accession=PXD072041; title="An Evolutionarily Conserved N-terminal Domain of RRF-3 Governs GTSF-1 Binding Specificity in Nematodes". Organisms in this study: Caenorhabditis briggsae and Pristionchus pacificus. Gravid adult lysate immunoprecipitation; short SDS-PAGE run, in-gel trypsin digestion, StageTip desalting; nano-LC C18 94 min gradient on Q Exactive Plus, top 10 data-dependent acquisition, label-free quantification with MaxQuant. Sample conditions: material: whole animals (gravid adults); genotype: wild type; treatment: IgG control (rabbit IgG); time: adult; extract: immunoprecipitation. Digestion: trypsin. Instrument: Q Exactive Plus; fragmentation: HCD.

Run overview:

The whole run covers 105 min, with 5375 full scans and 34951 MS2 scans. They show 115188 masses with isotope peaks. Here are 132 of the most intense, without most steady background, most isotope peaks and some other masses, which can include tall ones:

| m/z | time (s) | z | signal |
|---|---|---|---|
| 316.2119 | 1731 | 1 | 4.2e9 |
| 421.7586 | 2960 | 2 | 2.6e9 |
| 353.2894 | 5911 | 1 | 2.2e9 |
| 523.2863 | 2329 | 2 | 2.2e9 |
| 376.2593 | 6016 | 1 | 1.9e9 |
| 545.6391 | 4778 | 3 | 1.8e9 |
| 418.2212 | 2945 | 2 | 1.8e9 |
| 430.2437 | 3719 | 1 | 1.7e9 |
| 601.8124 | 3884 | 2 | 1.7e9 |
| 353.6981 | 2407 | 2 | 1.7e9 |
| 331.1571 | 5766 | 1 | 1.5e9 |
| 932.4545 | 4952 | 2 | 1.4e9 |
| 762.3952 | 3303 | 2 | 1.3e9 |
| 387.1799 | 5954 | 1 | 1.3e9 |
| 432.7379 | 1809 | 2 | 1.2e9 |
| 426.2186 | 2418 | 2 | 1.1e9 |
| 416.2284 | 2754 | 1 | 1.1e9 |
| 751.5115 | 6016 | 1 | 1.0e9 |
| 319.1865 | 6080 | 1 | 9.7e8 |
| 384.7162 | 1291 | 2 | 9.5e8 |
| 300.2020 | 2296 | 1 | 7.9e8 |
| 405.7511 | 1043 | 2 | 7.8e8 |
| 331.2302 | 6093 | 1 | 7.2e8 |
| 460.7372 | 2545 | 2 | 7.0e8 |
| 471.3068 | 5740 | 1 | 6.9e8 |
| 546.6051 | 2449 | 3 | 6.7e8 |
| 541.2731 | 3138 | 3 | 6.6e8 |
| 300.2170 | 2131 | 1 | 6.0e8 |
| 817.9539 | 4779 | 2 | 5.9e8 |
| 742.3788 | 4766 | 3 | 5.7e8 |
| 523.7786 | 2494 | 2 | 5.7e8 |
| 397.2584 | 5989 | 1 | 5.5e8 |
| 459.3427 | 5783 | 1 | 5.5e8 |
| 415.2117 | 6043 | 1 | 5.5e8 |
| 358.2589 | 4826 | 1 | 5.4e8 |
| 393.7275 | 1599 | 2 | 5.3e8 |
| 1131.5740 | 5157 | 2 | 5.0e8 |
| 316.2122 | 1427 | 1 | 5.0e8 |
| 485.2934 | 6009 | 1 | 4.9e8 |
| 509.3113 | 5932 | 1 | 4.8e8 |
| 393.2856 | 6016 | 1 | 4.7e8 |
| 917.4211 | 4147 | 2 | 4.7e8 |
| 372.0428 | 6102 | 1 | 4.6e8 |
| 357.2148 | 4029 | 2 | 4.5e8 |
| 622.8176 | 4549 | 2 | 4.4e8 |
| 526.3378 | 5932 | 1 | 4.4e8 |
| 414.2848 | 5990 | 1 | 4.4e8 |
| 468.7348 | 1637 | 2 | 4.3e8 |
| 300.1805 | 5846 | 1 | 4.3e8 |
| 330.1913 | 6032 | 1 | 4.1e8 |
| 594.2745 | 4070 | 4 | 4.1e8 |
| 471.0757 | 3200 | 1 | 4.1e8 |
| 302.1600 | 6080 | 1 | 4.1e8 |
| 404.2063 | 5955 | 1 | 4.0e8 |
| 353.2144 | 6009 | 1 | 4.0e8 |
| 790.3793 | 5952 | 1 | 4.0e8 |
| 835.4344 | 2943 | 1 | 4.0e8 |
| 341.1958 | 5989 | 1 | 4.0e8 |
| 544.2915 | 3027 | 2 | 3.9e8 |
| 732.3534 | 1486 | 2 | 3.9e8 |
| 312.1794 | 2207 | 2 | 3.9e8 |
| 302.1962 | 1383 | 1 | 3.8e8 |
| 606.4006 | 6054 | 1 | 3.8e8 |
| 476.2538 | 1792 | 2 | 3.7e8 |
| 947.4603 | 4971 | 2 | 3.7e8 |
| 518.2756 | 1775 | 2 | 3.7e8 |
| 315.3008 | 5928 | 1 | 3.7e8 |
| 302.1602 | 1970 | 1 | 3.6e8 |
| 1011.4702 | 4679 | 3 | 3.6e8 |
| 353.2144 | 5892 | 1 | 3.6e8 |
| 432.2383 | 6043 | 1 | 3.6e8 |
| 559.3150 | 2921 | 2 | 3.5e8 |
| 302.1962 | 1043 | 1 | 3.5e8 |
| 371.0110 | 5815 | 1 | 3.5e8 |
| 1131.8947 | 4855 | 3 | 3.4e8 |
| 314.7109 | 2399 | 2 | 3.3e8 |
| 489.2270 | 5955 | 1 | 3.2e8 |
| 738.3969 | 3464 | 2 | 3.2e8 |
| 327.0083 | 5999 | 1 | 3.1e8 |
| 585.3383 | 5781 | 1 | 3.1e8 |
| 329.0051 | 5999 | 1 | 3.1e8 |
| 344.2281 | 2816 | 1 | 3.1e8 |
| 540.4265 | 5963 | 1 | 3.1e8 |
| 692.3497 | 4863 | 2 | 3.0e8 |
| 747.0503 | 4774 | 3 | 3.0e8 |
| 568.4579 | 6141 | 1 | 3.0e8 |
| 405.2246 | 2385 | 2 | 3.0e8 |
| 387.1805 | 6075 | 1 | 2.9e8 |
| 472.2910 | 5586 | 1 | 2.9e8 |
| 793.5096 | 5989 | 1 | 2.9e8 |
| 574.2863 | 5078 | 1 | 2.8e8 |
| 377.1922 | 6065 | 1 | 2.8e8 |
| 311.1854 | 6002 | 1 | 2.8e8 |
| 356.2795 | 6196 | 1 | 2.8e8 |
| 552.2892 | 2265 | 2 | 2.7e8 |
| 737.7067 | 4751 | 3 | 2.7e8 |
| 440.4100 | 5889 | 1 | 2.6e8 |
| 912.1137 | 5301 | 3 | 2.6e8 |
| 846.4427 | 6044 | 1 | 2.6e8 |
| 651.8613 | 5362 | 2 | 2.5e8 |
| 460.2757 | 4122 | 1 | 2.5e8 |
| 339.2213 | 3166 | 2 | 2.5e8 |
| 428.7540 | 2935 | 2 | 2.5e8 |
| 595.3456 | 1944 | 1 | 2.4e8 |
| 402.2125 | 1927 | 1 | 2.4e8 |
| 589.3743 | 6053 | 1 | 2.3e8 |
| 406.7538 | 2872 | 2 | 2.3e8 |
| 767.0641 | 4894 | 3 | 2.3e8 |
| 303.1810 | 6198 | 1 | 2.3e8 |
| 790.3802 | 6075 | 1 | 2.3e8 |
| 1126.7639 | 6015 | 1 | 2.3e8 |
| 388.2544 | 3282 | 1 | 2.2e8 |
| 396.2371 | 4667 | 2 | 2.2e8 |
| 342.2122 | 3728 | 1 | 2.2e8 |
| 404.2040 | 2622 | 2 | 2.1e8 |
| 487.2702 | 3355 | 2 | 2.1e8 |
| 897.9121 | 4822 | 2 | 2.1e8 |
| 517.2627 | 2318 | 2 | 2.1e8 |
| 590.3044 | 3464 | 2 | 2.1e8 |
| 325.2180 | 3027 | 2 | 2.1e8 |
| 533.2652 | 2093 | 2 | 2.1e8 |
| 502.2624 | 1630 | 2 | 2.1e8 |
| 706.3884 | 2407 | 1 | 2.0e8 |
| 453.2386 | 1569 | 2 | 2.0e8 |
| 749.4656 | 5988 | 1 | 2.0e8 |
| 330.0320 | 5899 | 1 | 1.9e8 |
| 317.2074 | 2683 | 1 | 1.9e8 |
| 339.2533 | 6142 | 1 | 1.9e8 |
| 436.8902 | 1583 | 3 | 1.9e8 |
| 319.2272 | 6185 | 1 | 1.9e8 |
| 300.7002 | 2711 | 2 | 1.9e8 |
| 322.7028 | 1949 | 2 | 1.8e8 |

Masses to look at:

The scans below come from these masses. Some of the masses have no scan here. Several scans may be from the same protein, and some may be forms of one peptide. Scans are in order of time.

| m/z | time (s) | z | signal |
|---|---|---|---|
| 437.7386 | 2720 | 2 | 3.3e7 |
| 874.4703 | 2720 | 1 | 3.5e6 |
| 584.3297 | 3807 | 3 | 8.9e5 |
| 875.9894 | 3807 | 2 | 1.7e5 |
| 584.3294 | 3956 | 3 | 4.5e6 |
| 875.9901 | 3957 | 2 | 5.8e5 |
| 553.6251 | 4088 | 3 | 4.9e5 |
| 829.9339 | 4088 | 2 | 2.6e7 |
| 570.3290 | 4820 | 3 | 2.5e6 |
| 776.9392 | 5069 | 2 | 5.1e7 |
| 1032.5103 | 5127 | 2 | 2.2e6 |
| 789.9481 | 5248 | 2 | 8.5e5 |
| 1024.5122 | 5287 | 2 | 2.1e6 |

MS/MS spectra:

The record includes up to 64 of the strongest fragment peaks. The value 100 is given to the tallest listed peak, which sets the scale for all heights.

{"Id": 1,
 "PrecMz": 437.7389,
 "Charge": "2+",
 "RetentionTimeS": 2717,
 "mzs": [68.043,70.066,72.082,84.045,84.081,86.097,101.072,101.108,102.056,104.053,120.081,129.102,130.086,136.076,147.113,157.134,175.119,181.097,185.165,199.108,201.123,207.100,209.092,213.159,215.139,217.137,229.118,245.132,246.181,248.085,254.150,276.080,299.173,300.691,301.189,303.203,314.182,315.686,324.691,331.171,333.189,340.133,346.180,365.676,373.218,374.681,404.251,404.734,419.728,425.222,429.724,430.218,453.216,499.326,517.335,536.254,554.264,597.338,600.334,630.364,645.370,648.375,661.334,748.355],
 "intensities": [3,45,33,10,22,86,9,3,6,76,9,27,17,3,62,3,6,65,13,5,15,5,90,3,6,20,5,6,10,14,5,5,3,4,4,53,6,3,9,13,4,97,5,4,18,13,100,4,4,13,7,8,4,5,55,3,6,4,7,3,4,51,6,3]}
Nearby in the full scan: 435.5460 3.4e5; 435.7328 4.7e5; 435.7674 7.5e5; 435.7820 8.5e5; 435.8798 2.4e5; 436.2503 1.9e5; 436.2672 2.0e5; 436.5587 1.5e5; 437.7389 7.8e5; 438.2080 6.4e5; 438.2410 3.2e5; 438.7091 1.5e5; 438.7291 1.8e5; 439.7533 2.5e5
Rank 1: EPMLTGVK (confidence 0.99)
Source protein: ATP synthase subunit alpha, mitochondrial (WBGene00281648, A0A2A6BWC8, Pristionchus pacificus)
What each peak is: imm P at 70.066; imm V at 72.082; imm E-H2O at 84.045; imm K-NH3 at 84.081; imm L/I at 86.097; imm K at 101.108; a1 at 102.056; imm M at 104.053; y1-H2O at 129.102; y1-NH3 at 130.086; y1 at 147.113; a2 at 199.108; b2-H2O at 209.092; LT internal at 215.139; ML-CO internal at 217.137; ML internal at 245.132; y2 at 246.181; y3 at 303.203; y6-H2O²⁺ at 315.686; y6²⁺ at 324.691; b3-H2O at 340.133; MLT internal at 346.180; y7²⁺ at 373.218; y4 at 404.251; b4-H2O at 453.216; y5-H2O at 499.326; y5 at 517.335; b5-H2O at 554.264; y6-H2O at 630.364; y6 at 648.375

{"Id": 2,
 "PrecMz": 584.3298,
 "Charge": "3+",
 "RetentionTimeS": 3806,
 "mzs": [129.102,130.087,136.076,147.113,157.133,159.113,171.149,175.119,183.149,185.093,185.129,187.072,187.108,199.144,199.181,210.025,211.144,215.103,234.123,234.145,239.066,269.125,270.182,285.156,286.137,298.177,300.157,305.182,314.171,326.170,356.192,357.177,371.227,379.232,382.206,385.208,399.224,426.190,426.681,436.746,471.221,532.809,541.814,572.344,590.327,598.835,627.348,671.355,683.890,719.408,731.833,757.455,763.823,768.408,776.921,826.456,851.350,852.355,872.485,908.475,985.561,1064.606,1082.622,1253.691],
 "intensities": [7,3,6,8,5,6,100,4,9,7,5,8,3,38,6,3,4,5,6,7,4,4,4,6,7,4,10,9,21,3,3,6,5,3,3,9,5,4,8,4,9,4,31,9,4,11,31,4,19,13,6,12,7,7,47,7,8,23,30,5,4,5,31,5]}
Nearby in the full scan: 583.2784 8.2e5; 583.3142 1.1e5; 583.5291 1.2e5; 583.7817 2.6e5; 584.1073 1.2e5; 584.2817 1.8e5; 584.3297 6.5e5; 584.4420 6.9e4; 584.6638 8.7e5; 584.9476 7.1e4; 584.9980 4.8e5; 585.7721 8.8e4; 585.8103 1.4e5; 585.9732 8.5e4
Rank 1: VVDALGNPIDGKGPIASK (confidence 0.99)
Source protein: ATP synthase subunit alpha, mitochondrial (WBGene00281648, A0A2A6BWC8, Pristionchus pacificus)
What each peak is: y1-H2O at 129.102; y1-NH3 at 130.087; y1 at 147.113; AL-CO internal at 157.133; a2 at 171.149; PI-CO internal at 183.149; AL internal at 185.129; DA internal at 187.072; VD-CO internal at 187.108; b2 at 199.144; PI internal at 211.144; VD internal at 215.103; y2 at 234.145; GNP internal at 269.125; LGN internal at 285.156; VDA internal at 286.137; DAL internal at 300.157; y3 at 305.182; b3 at 314.171; PID internal at 326.170; ALGN internal at 356.192; DALG internal at 357.177; y8²⁺ at 379.232; b4 at 385.208; VDAL internal at 399.224; y9²⁺ at 436.746; y11-H2O²⁺ at 532.809; y11²⁺ at 541.814; y6 at 572.344; b12²⁺ at 590.327; y12²⁺ at 598.835; y13²⁺ at 627.348; y14²⁺ at 683.890; y15²⁺ at 719.408; y8 at 757.455; y16-NH3²⁺ at 768.408; y16²⁺ at 776.921; y17²⁺ at 826.456; y9 at 872.485; y10 at 985.561; y11-H2O at 1064.606; y11 at 1082.622; y13 at 1253.691

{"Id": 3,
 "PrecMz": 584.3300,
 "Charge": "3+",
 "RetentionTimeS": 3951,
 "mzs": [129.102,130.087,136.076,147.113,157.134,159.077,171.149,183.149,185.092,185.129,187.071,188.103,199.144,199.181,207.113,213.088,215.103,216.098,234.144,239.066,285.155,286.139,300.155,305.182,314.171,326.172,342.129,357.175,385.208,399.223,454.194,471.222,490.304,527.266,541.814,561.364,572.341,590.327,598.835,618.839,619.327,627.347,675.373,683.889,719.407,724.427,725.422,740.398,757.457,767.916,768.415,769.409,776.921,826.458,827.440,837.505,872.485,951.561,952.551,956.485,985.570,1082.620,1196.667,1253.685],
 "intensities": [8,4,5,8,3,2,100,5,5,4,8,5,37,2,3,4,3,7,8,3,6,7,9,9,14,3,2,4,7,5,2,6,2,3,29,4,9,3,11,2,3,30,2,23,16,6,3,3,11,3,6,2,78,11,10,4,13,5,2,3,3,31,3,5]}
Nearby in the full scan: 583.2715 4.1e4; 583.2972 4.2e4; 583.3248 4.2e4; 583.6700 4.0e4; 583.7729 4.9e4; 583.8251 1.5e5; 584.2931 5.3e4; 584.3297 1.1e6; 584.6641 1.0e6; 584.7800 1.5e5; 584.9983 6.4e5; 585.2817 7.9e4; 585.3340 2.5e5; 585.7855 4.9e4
Same precursor as scan 2, but 2 min later. Recurring here: scan 2's y11²⁺, y12²⁺, y13, y13²⁺, y14²⁺, y15²⁺, y16²⁺ and y17²⁺.
Rank 1: VVDALGNPIDGKGPIASK (confidence 0.99)
Source protein: ATP synthase subunit alpha, mitochondrial (WBGene00281648, A0A2A6BWC8, Pristionchus pacificus)
What each peak is: y1-H2O at 129.102; y1-NH3 at 130.087; y1 at 147.113; AL-CO internal at 157.134; AS internal at 159.077; a2 at 171.149; AL internal at 185.129; DA internal at 187.071; b2 at 199.144; VD internal at 215.103; y2 at 234.144; LGN internal at 285.155; VDA internal at 286.139; DAL internal at 300.155; y3 at 305.182; b3 at 314.171; PID internal at 326.172; DALG internal at 357.175; b4 at 385.208; VDAL internal at 399.223; y11²⁺ at 541.814; y6 at 572.341; b12²⁺ at 590.327; y12²⁺ at 598.835; b13²⁺ at 618.839; y13²⁺ at 627.347; y14-NH3²⁺ at 675.373; y14²⁺ at 683.889; y15²⁺ at 719.407; y8 at 757.457; y16-H2O²⁺ at 767.916; y16²⁺ at 776.921; y17²⁺ at 826.458; y9 at 872.485; y10 at 985.570; y11 at 1082.620; y12 at 1196.667; y13 at 1253.685

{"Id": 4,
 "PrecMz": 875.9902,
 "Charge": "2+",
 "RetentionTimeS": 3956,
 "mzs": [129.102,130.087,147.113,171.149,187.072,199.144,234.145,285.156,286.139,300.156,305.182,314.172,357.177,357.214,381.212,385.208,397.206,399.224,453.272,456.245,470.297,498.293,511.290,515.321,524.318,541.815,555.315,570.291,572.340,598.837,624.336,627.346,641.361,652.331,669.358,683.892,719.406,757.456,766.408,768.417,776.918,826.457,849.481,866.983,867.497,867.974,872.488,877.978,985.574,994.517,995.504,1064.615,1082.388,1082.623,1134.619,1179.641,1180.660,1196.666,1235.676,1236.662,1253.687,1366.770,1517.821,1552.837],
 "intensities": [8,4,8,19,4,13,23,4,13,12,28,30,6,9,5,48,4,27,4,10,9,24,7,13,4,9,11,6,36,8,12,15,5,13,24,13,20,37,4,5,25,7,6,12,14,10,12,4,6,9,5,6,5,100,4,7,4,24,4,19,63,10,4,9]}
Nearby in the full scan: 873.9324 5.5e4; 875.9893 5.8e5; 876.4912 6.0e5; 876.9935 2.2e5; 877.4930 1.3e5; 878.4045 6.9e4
The same neutral mass as scan 2, in a different charge state, but 3 min later. Recurring here: that scan's y11²⁺, y12²⁺, y13, y13²⁺, y14²⁺, y15²⁺, y16²⁺ and y17²⁺.
Rank 1: VVDALGNPIDGKGPIASK (confidence 0.99)
Source protein: ATP synthase subunit alpha, mitochondrial (WBGene00281648, A0A2A6BWC8, Pristionchus pacificus)
What each peak is: y1-H2O at 129.102; y1-NH3 at 130.087; y1 at 147.113; a2 at 171.149; DA internal at 187.072; b2 at 199.144; y2 at 234.145; LGN internal at 285.156; VDA internal at 286.139; DAL internal at 300.156; y3 at 305.182; b3 at 314.172; DALG internal at 357.177; a4 at 357.214; b4 at 385.208; VDAL internal at 399.224; a5 at 470.297; b5 at 498.293; PIDGK internal at 511.290; y5 at 515.321; y11²⁺ at 541.815; b6 at 555.315; y6 at 572.340; y12²⁺ at 598.837; y13²⁺ at 627.346; a7 at 641.361; b7-NH3 at 652.331; b7 at 669.358; y14²⁺ at 683.892; y15²⁺ at 719.406; y8 at 757.456; b8 at 766.408; y16²⁺ at 776.918; y17²⁺ at 826.457; precursor-H2O²⁺ at 866.983; y9 at 872.488; y10 at 985.574; b10 at 994.517; y11-H2O at 1064.615; y11 at 1082.623; b12 at 1179.641; y12 at 1196.666; y13-H2O at 1235.676; b13 at 1236.662; y13 at 1253.687; y14 at 1366.770; b16 at 1517.821; y16 at 1552.837

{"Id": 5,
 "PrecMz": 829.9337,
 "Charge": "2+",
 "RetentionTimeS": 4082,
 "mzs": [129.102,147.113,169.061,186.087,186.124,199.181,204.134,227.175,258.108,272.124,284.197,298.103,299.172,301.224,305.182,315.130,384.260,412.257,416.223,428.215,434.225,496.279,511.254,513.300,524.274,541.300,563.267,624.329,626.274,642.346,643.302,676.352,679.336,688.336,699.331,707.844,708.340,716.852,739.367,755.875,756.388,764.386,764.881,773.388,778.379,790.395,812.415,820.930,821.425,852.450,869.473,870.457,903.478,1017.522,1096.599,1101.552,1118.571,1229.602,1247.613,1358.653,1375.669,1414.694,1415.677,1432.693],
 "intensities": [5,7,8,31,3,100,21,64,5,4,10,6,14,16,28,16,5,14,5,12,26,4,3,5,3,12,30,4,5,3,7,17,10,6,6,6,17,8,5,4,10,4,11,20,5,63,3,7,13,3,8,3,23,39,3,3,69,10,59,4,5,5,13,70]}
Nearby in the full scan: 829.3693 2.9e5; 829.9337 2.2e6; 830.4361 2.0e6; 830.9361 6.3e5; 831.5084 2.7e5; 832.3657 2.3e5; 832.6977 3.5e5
Rank 1: ILGQETNINLEETGK (confidence 0.99)
Source protein: ATP synthase subunit alpha, mitochondrial (WBGene00281648, A0A2A6BWC8, Pristionchus pacificus)
What each peak is: y1-H2O at 129.102; y1 at 147.113; GQ internal at 186.087; y2-H2O at 186.124; a2 at 199.181; y2 at 204.134; b2 at 227.175; QE internal at 258.108; b3 at 284.197; LGQ internal at 299.172; y3 at 305.182; GQE internal at 315.130; a4 at 384.260; b4 at 412.257; LGQE internal at 428.215; y4 at 434.225; a5 at 513.300; b5-NH3 at 524.274; b5 at 541.300; y5 at 563.267; b6 at 642.346; y6 at 676.352; y12-H2O²⁺ at 679.336; y12²⁺ at 688.336; y13-H2O²⁺ at 707.844; y13-NH3²⁺ at 708.340; y13²⁺ at 716.852; b7-NH3 at 739.367; b7 at 756.388; y14-H2O²⁺ at 764.386; y14-NH3²⁺ at 764.881; y14²⁺ at 773.388; y7 at 790.395; precursor-H2O²⁺ at 820.930; precursor-NH3²⁺ at 821.425; b8-NH3 at 852.450; b8 at 869.473; y8 at 903.478; y9 at 1017.522; b10 at 1096.599; y10-NH3 at 1101.552; y10 at 1118.571; y11-H2O at 1229.602; y11 at 1247.613; y12-NH3 at 1358.653; y12 at 1375.669; y13-H2O at 1414.694; y13-NH3 at 1415.677; y13 at 1432.693

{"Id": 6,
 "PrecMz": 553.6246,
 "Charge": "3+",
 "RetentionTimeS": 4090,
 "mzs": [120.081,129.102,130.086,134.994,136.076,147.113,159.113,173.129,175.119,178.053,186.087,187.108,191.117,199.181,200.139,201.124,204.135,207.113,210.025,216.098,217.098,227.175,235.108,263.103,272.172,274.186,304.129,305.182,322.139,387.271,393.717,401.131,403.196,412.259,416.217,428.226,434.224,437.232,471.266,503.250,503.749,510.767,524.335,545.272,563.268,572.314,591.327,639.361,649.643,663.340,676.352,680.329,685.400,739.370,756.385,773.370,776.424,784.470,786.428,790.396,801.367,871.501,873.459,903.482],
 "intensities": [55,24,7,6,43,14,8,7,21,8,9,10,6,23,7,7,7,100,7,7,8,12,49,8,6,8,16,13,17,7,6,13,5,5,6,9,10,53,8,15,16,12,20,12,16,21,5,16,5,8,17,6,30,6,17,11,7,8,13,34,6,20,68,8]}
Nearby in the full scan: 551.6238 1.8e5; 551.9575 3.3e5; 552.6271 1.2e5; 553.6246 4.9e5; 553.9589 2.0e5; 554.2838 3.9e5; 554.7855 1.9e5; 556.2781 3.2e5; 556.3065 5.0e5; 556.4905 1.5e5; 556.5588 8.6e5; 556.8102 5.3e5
The same neutral mass as scan 5, at another charge and at about the same time. Recurring here: that scan's y1, y2, y3, y4, y5, y6, y7 and y8.
Rank 1: ILGQETNINLEETGK (confidence 0.99)
Source protein: ATP synthase subunit alpha, mitochondrial (WBGene00281648, A0A2A6BWC8, Pristionchus pacificus)
What each peak is: y1-H2O at 129.102; y1-NH3 at 130.086; y1 at 147.113; y2-NH3 at 187.108; a2 at 199.181; y2 at 204.135; b2 at 227.175; y3 at 305.182; b4 at 412.259; y4-H2O at 416.217; y4 at 434.224; y5 at 563.268; y6 at 676.352; b7-NH3 at 739.370; b7 at 756.385; y7-NH3 at 773.370; y7 at 790.396; y8 at 903.482

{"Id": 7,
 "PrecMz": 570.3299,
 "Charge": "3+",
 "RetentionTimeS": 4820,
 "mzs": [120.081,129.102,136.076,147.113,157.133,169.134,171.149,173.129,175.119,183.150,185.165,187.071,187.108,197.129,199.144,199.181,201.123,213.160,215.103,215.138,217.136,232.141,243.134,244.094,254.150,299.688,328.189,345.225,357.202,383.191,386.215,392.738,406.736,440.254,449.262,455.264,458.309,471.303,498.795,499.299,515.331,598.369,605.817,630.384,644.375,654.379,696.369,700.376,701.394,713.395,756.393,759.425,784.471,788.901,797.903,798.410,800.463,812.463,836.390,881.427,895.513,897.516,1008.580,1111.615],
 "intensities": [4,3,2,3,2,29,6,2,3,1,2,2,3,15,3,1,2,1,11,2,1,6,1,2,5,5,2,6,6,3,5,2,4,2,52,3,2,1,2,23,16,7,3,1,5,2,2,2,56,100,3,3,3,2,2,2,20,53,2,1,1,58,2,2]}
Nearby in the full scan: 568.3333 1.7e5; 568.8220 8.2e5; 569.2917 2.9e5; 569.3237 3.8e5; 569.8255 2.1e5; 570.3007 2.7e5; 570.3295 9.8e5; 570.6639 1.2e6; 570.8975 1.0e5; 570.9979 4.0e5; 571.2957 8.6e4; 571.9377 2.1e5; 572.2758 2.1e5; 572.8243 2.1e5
Rank 1: RTGAIVDVPVGEGLLGR (confidence 0.99)
Source protein: ATP synthase subunit alpha, mitochondrial (WBGene00281648, A0A2A6BWC8, Pristionchus pacificus)
What each peak is: VP-CO internal at 169.134; y1 at 175.119; IV-CO internal at 185.165; GE internal at 187.071; VD-CO internal at 187.108; VP internal at 197.129; IV internal at 213.160; VD internal at 215.103; y2 at 232.141; GEG internal at 244.094; PVG internal at 254.150; b6²⁺ at 299.688; IVD internal at 328.189; y3 at 345.225; b7²⁺ at 357.202; PVGE internal at 383.191; b4 at 386.215; b8²⁺ at 406.736; y9-H2O²⁺ at 440.254; y9²⁺ at 449.262; b9²⁺ at 455.264; y4 at 458.309; a5 at 471.303; y10²⁺ at 498.795; b5 at 499.299; y5 at 515.331; b6 at 598.369; y6 at 644.375; b7-NH3 at 696.369; y7 at 701.394; b7 at 713.395; b16-NH3²⁺ at 759.425; a8 at 784.471; y8 at 800.463; b8 at 812.463; y9 at 897.516; b10 at 1008.580; y11 at 1111.615

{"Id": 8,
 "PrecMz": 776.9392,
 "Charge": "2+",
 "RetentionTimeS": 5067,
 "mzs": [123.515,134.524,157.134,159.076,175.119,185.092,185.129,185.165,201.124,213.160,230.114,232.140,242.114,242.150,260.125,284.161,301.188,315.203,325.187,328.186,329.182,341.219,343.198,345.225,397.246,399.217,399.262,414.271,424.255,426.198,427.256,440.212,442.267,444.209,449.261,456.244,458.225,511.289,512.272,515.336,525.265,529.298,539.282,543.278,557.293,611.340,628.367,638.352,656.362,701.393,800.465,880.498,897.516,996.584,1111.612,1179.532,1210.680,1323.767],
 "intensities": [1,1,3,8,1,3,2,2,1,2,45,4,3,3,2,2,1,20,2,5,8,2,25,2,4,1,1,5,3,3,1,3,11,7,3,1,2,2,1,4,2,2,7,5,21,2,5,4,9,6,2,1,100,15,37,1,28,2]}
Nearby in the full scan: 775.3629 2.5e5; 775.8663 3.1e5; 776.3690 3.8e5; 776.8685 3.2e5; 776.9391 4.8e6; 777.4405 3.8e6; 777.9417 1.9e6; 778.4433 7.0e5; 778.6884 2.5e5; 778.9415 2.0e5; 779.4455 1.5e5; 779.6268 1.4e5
Against scan 7, the neutral mass is about 156.10 Da lighter. The peaks in common include scan 7's y1, y2, y3, y7, y8, y9, y9²⁺ and y11. Moved by the same mass: that scan's b4 to 230.114 (b3 here), b5 to 343.198 (b4 here), b6 to 442.267 (b5 here), b7 to 557.293 (b6 here), b8 to 656.362 (b7 here).
Rank 1: TGAIVDVPVGEGLLGR (confidence 0.99)
Source protein: ATP synthase subunit alpha, mitochondrial (WBGene00281648, A0A2A6BWC8, Pristionchus pacificus)
What each peak is: AI-CO internal at 157.134; b2 at 159.076; y1 at 175.119; AI internal at 185.129; IV-CO internal at 185.165; IV internal at 213.160; b3 at 230.114; y2 at 232.140; GAI internal at 242.150; a4 at 315.203; b4-H2O at 325.187; IVD internal at 328.186; GAIV internal at 341.219; b4 at 343.198; y3 at 345.225; a5 at 414.271; b5-H2O at 424.255; IVDV internal at 427.256; PVGEG internal at 440.212; b5 at 442.267; y9²⁺ at 449.261; a6 at 529.298; b6-H2O at 539.282; b6 at 557.293; a7 at 628.367; b7-H2O at 638.352; b7 at 656.362; y7 at 701.393; y8 at 800.465; y9 at 897.516; y10 at 996.584; y11 at 1111.612; y12 at 1210.680; y13 at 1323.767

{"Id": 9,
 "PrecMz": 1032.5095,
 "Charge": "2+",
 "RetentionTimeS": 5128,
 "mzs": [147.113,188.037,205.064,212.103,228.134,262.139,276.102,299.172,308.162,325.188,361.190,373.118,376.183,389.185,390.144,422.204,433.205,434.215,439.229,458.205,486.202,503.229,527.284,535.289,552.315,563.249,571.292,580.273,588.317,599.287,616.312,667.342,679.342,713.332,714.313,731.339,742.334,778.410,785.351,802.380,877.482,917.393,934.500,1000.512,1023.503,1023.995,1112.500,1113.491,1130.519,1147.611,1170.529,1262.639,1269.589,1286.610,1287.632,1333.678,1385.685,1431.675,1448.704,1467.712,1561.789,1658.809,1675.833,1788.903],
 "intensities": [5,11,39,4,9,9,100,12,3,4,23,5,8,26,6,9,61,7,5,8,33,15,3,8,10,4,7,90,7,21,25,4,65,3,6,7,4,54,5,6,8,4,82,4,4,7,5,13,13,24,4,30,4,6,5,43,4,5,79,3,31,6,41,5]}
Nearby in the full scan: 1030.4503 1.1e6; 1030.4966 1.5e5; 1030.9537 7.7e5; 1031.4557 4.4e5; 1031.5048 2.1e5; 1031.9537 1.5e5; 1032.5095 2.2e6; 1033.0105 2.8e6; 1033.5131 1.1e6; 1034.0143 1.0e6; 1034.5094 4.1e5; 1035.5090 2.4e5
Rank 1: GM[Oxidation]ALNLDADNVGVVVFGNDK (confidence 0.99)
Source protein: ATP synthase subunit alpha, mitochondrial (WBGene00281648, A0A2A6BWC8, Pristionchus pacificus)
What each peak is: y1 at 147.113; b2 at 205.064; b3-CH4SO at 212.103; LN internal at 228.134; y2 at 262.139; b3 at 276.102; ALN internal at 299.172; b4-CH4SO at 325.188; a4 at 361.190; y3 at 376.183; b4 at 389.185; y4 at 433.205; b5-CH4SO at 439.229; b5-NH3 at 486.202; b5 at 503.229; b6-CH4SO at 552.315; y5-NH3 at 563.249; y5 at 580.273; a6 at 588.317; b6-NH3 at 599.287; b6 at 616.312; y13²⁺ at 667.342; y6 at 679.342; b7-H2O at 713.332; b7-NH3 at 714.313; b7 at 731.339; y7 at 778.410; b8-NH3 at 785.351; b8 at 802.380; y8 at 877.482; y9 at 934.500; precursor-CH4SO²⁺ at 1000.512; precursor-H2O²⁺ at 1023.503; precursor-NH3²⁺ at 1023.995; b11-H2O at 1112.500; b11-NH3 at 1113.491; b11 at 1130.519; y11 at 1147.611; y12 at 1262.639; b13-NH3 at 1269.589; b13 at 1286.610; y13 at 1333.678; b14 at 1385.685; y14-NH3 at 1431.675; y14 at 1448.704; b15-NH3 at 1467.712; y15 at 1561.789; y16-NH3 at 1658.809; y16 at 1675.833; y17 at 1788.903

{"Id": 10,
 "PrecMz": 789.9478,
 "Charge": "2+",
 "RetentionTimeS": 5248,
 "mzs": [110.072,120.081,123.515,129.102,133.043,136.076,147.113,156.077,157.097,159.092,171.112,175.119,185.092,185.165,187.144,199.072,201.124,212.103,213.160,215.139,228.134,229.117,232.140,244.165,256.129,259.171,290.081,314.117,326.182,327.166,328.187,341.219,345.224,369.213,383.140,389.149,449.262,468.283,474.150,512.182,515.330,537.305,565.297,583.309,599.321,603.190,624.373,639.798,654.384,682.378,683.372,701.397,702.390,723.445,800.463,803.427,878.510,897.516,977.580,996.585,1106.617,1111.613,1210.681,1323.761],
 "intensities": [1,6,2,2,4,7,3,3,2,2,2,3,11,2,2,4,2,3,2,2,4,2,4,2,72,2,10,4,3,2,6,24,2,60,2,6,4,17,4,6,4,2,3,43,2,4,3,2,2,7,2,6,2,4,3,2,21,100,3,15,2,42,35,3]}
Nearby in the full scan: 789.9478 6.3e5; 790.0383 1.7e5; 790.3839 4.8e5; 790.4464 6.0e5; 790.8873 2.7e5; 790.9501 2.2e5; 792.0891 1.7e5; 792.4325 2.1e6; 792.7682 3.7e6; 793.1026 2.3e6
Against scan 8, this peptide measures about 26.02 Da heavier. Shared peaks include scan 8's y7, y8, y9, y9²⁺, y10, y11, y12 and y13. Moved by the same mass: that scan's b2 to 185.092, b3 to 256.129, b4 to 369.213, b5 to 468.283, b6 to 583.309.
Rank 1: [Delta:H(2)C(2)]-TGAIVDVPVGEGLLGR (confidence 0.90)
Source protein: ATP synthase subunit alpha, mitochondrial (WBGene00281648, A0A2A6BWC8, Pristionchus pacificus)
What each peak is: a2 at 157.097; GL internal at 171.112; y1 at 175.119; b2 at 185.092; IV-CO internal at 185.165; IV internal at 213.160; a3 at 228.134; y2 at 232.140; b3 at 256.129; IVD internal at 328.187; a4 at 341.219; y3 at 345.224; b4 at 369.213; y9²⁺ at 449.262; b5 at 468.283; y5 at 515.330; b6-H2O at 565.297; b6 at 583.309; a7 at 654.384; b7 at 682.378; y7 at 701.397; y8 at 800.463; y9 at 897.516; y10 at 996.585; y11 at 1111.613; y12 at 1210.681; y13 at 1323.761

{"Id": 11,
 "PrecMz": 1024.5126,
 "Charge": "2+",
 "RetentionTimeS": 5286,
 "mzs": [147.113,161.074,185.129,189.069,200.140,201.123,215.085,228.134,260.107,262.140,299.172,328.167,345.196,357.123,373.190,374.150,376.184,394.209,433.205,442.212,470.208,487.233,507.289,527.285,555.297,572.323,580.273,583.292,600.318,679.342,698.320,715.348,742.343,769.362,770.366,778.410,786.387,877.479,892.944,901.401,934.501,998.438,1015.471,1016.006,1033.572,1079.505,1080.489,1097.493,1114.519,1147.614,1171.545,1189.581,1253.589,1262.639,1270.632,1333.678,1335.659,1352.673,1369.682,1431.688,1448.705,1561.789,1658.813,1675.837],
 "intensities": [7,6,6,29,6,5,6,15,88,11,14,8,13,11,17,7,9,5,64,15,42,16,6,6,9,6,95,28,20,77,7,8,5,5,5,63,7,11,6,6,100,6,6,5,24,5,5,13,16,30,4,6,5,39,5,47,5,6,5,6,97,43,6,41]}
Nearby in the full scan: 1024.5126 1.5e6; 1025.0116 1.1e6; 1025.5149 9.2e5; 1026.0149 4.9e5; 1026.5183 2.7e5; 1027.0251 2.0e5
Relative to scan 9, the neutral mass is about 15.99 Da lighter. Shared peaks include that scan's y8, y9, y11, y12, y13, y14, y15 and y16. Shifted by that mass: scan 9's b2 to 189.069, b3 to 260.107, b4 to 373.190, b5 to 487.233, b6 to 600.318.
Rank 1: GMALNLDADNVGVVVFGNDK (confidence 0.99)
Source protein: ATP synthase subunit alpha, mitochondrial (WBGene00281648, A0A2A6BWC8, Pristionchus pacificus)
What each peak is: y1 at 147.113; a2 at 161.074; AL internal at 185.129; b2 at 189.069; LN-CO internal at 200.140; LN internal at 228.134; b3 at 260.107; y2 at 262.140; ALN internal at 299.172; a4 at 345.196; b4 at 373.190; y3 at 376.184; y4 at 433.205; b5-NH3 at 470.208; b5 at 487.233; a6 at 572.323; y5 at 580.273; b6-NH3 at 583.292; b6 at 600.318; y6 at 679.342; b7-NH3 at 698.320; b7 at 715.348; b8-NH3 at 769.362; y7 at 778.410; b8 at 786.387; y8 at 877.479; y9 at 934.501; precursor-NH3²⁺ at 1016.006; y10 at 1033.572; b11-NH3 at 1097.493; b11 at 1114.519; y11 at 1147.614; b12 at 1171.545; b13-NH3 at 1253.589; y12 at 1262.639; y13 at 1333.678; b14 at 1369.682; y14-NH3 at 1431.688; y14 at 1448.705; y15 at 1561.789; y16-NH3 at 1658.813; y16 at 1675.837

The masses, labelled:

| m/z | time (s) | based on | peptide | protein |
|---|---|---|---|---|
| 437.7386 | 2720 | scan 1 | EPMLTGVK | ATP synthase subunit alpha, mitochondrial (A0A2A6BWC8) |
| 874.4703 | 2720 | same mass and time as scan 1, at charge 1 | EPMLTGVK | ATP synthase subunit alpha, mitochondrial (A0A2A6BWC8) |
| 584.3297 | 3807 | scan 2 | VVDALGNPIDGKGPIASK | ATP synthase subunit alpha, mitochondrial (A0A2A6BWC8) |
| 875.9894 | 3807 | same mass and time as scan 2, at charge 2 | VVDALGNPIDGKGPIASK | ATP synthase subunit alpha, mitochondrial (A0A2A6BWC8) |
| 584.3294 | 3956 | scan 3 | VVDALGNPIDGKGPIASK | ATP synthase subunit alpha, mitochondrial (A0A2A6BWC8) |
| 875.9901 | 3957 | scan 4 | VVDALGNPIDGKGPIASK | ATP synthase subunit alpha, mitochondrial (A0A2A6BWC8) |
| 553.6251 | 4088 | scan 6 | ILGQETNINLEETGK | ATP synthase subunit alpha, mitochondrial (A0A2A6BWC8) |
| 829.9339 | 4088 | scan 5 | ILGQETNINLEETGK | ATP synthase subunit alpha, mitochondrial (A0A2A6BWC8) |
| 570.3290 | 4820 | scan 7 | RTGAIVDVPVGEGLLGR | ATP synthase subunit alpha, mitochondrial (A0A2A6BWC8) |
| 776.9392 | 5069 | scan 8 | TGAIVDVPVGEGLLGR | ATP synthase subunit alpha, mitochondrial (A0A2A6BWC8) |
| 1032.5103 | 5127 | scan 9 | GM[Oxidation]ALNLDADNVGVVVFGNDK | ATP synthase subunit alpha, mitochondrial (A0A2A6BWC8) |
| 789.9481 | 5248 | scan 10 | [Delta:H(2)C(2)]-TGAIVDVPVGEGLLGR | ATP synthase subunit alpha, mitochondrial (A0A2A6BWC8) |
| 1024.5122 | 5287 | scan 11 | GMALNLDADNVGVVVFGNDK | ATP synthase subunit alpha, mitochondrial (A0A2A6BWC8) |

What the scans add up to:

- Scans 1, 2, 3, 4, 5, 6, 7, 8, 9, 10 and 11: 6 peptides of ATP synthase subunit alpha, mitochondrial (WBGene00281648, A0A2A6BWC8, Pristionchus pacificus). These scans cover residues 760-774, 805-824, 834-868 and 888-895 of its 1254 residues.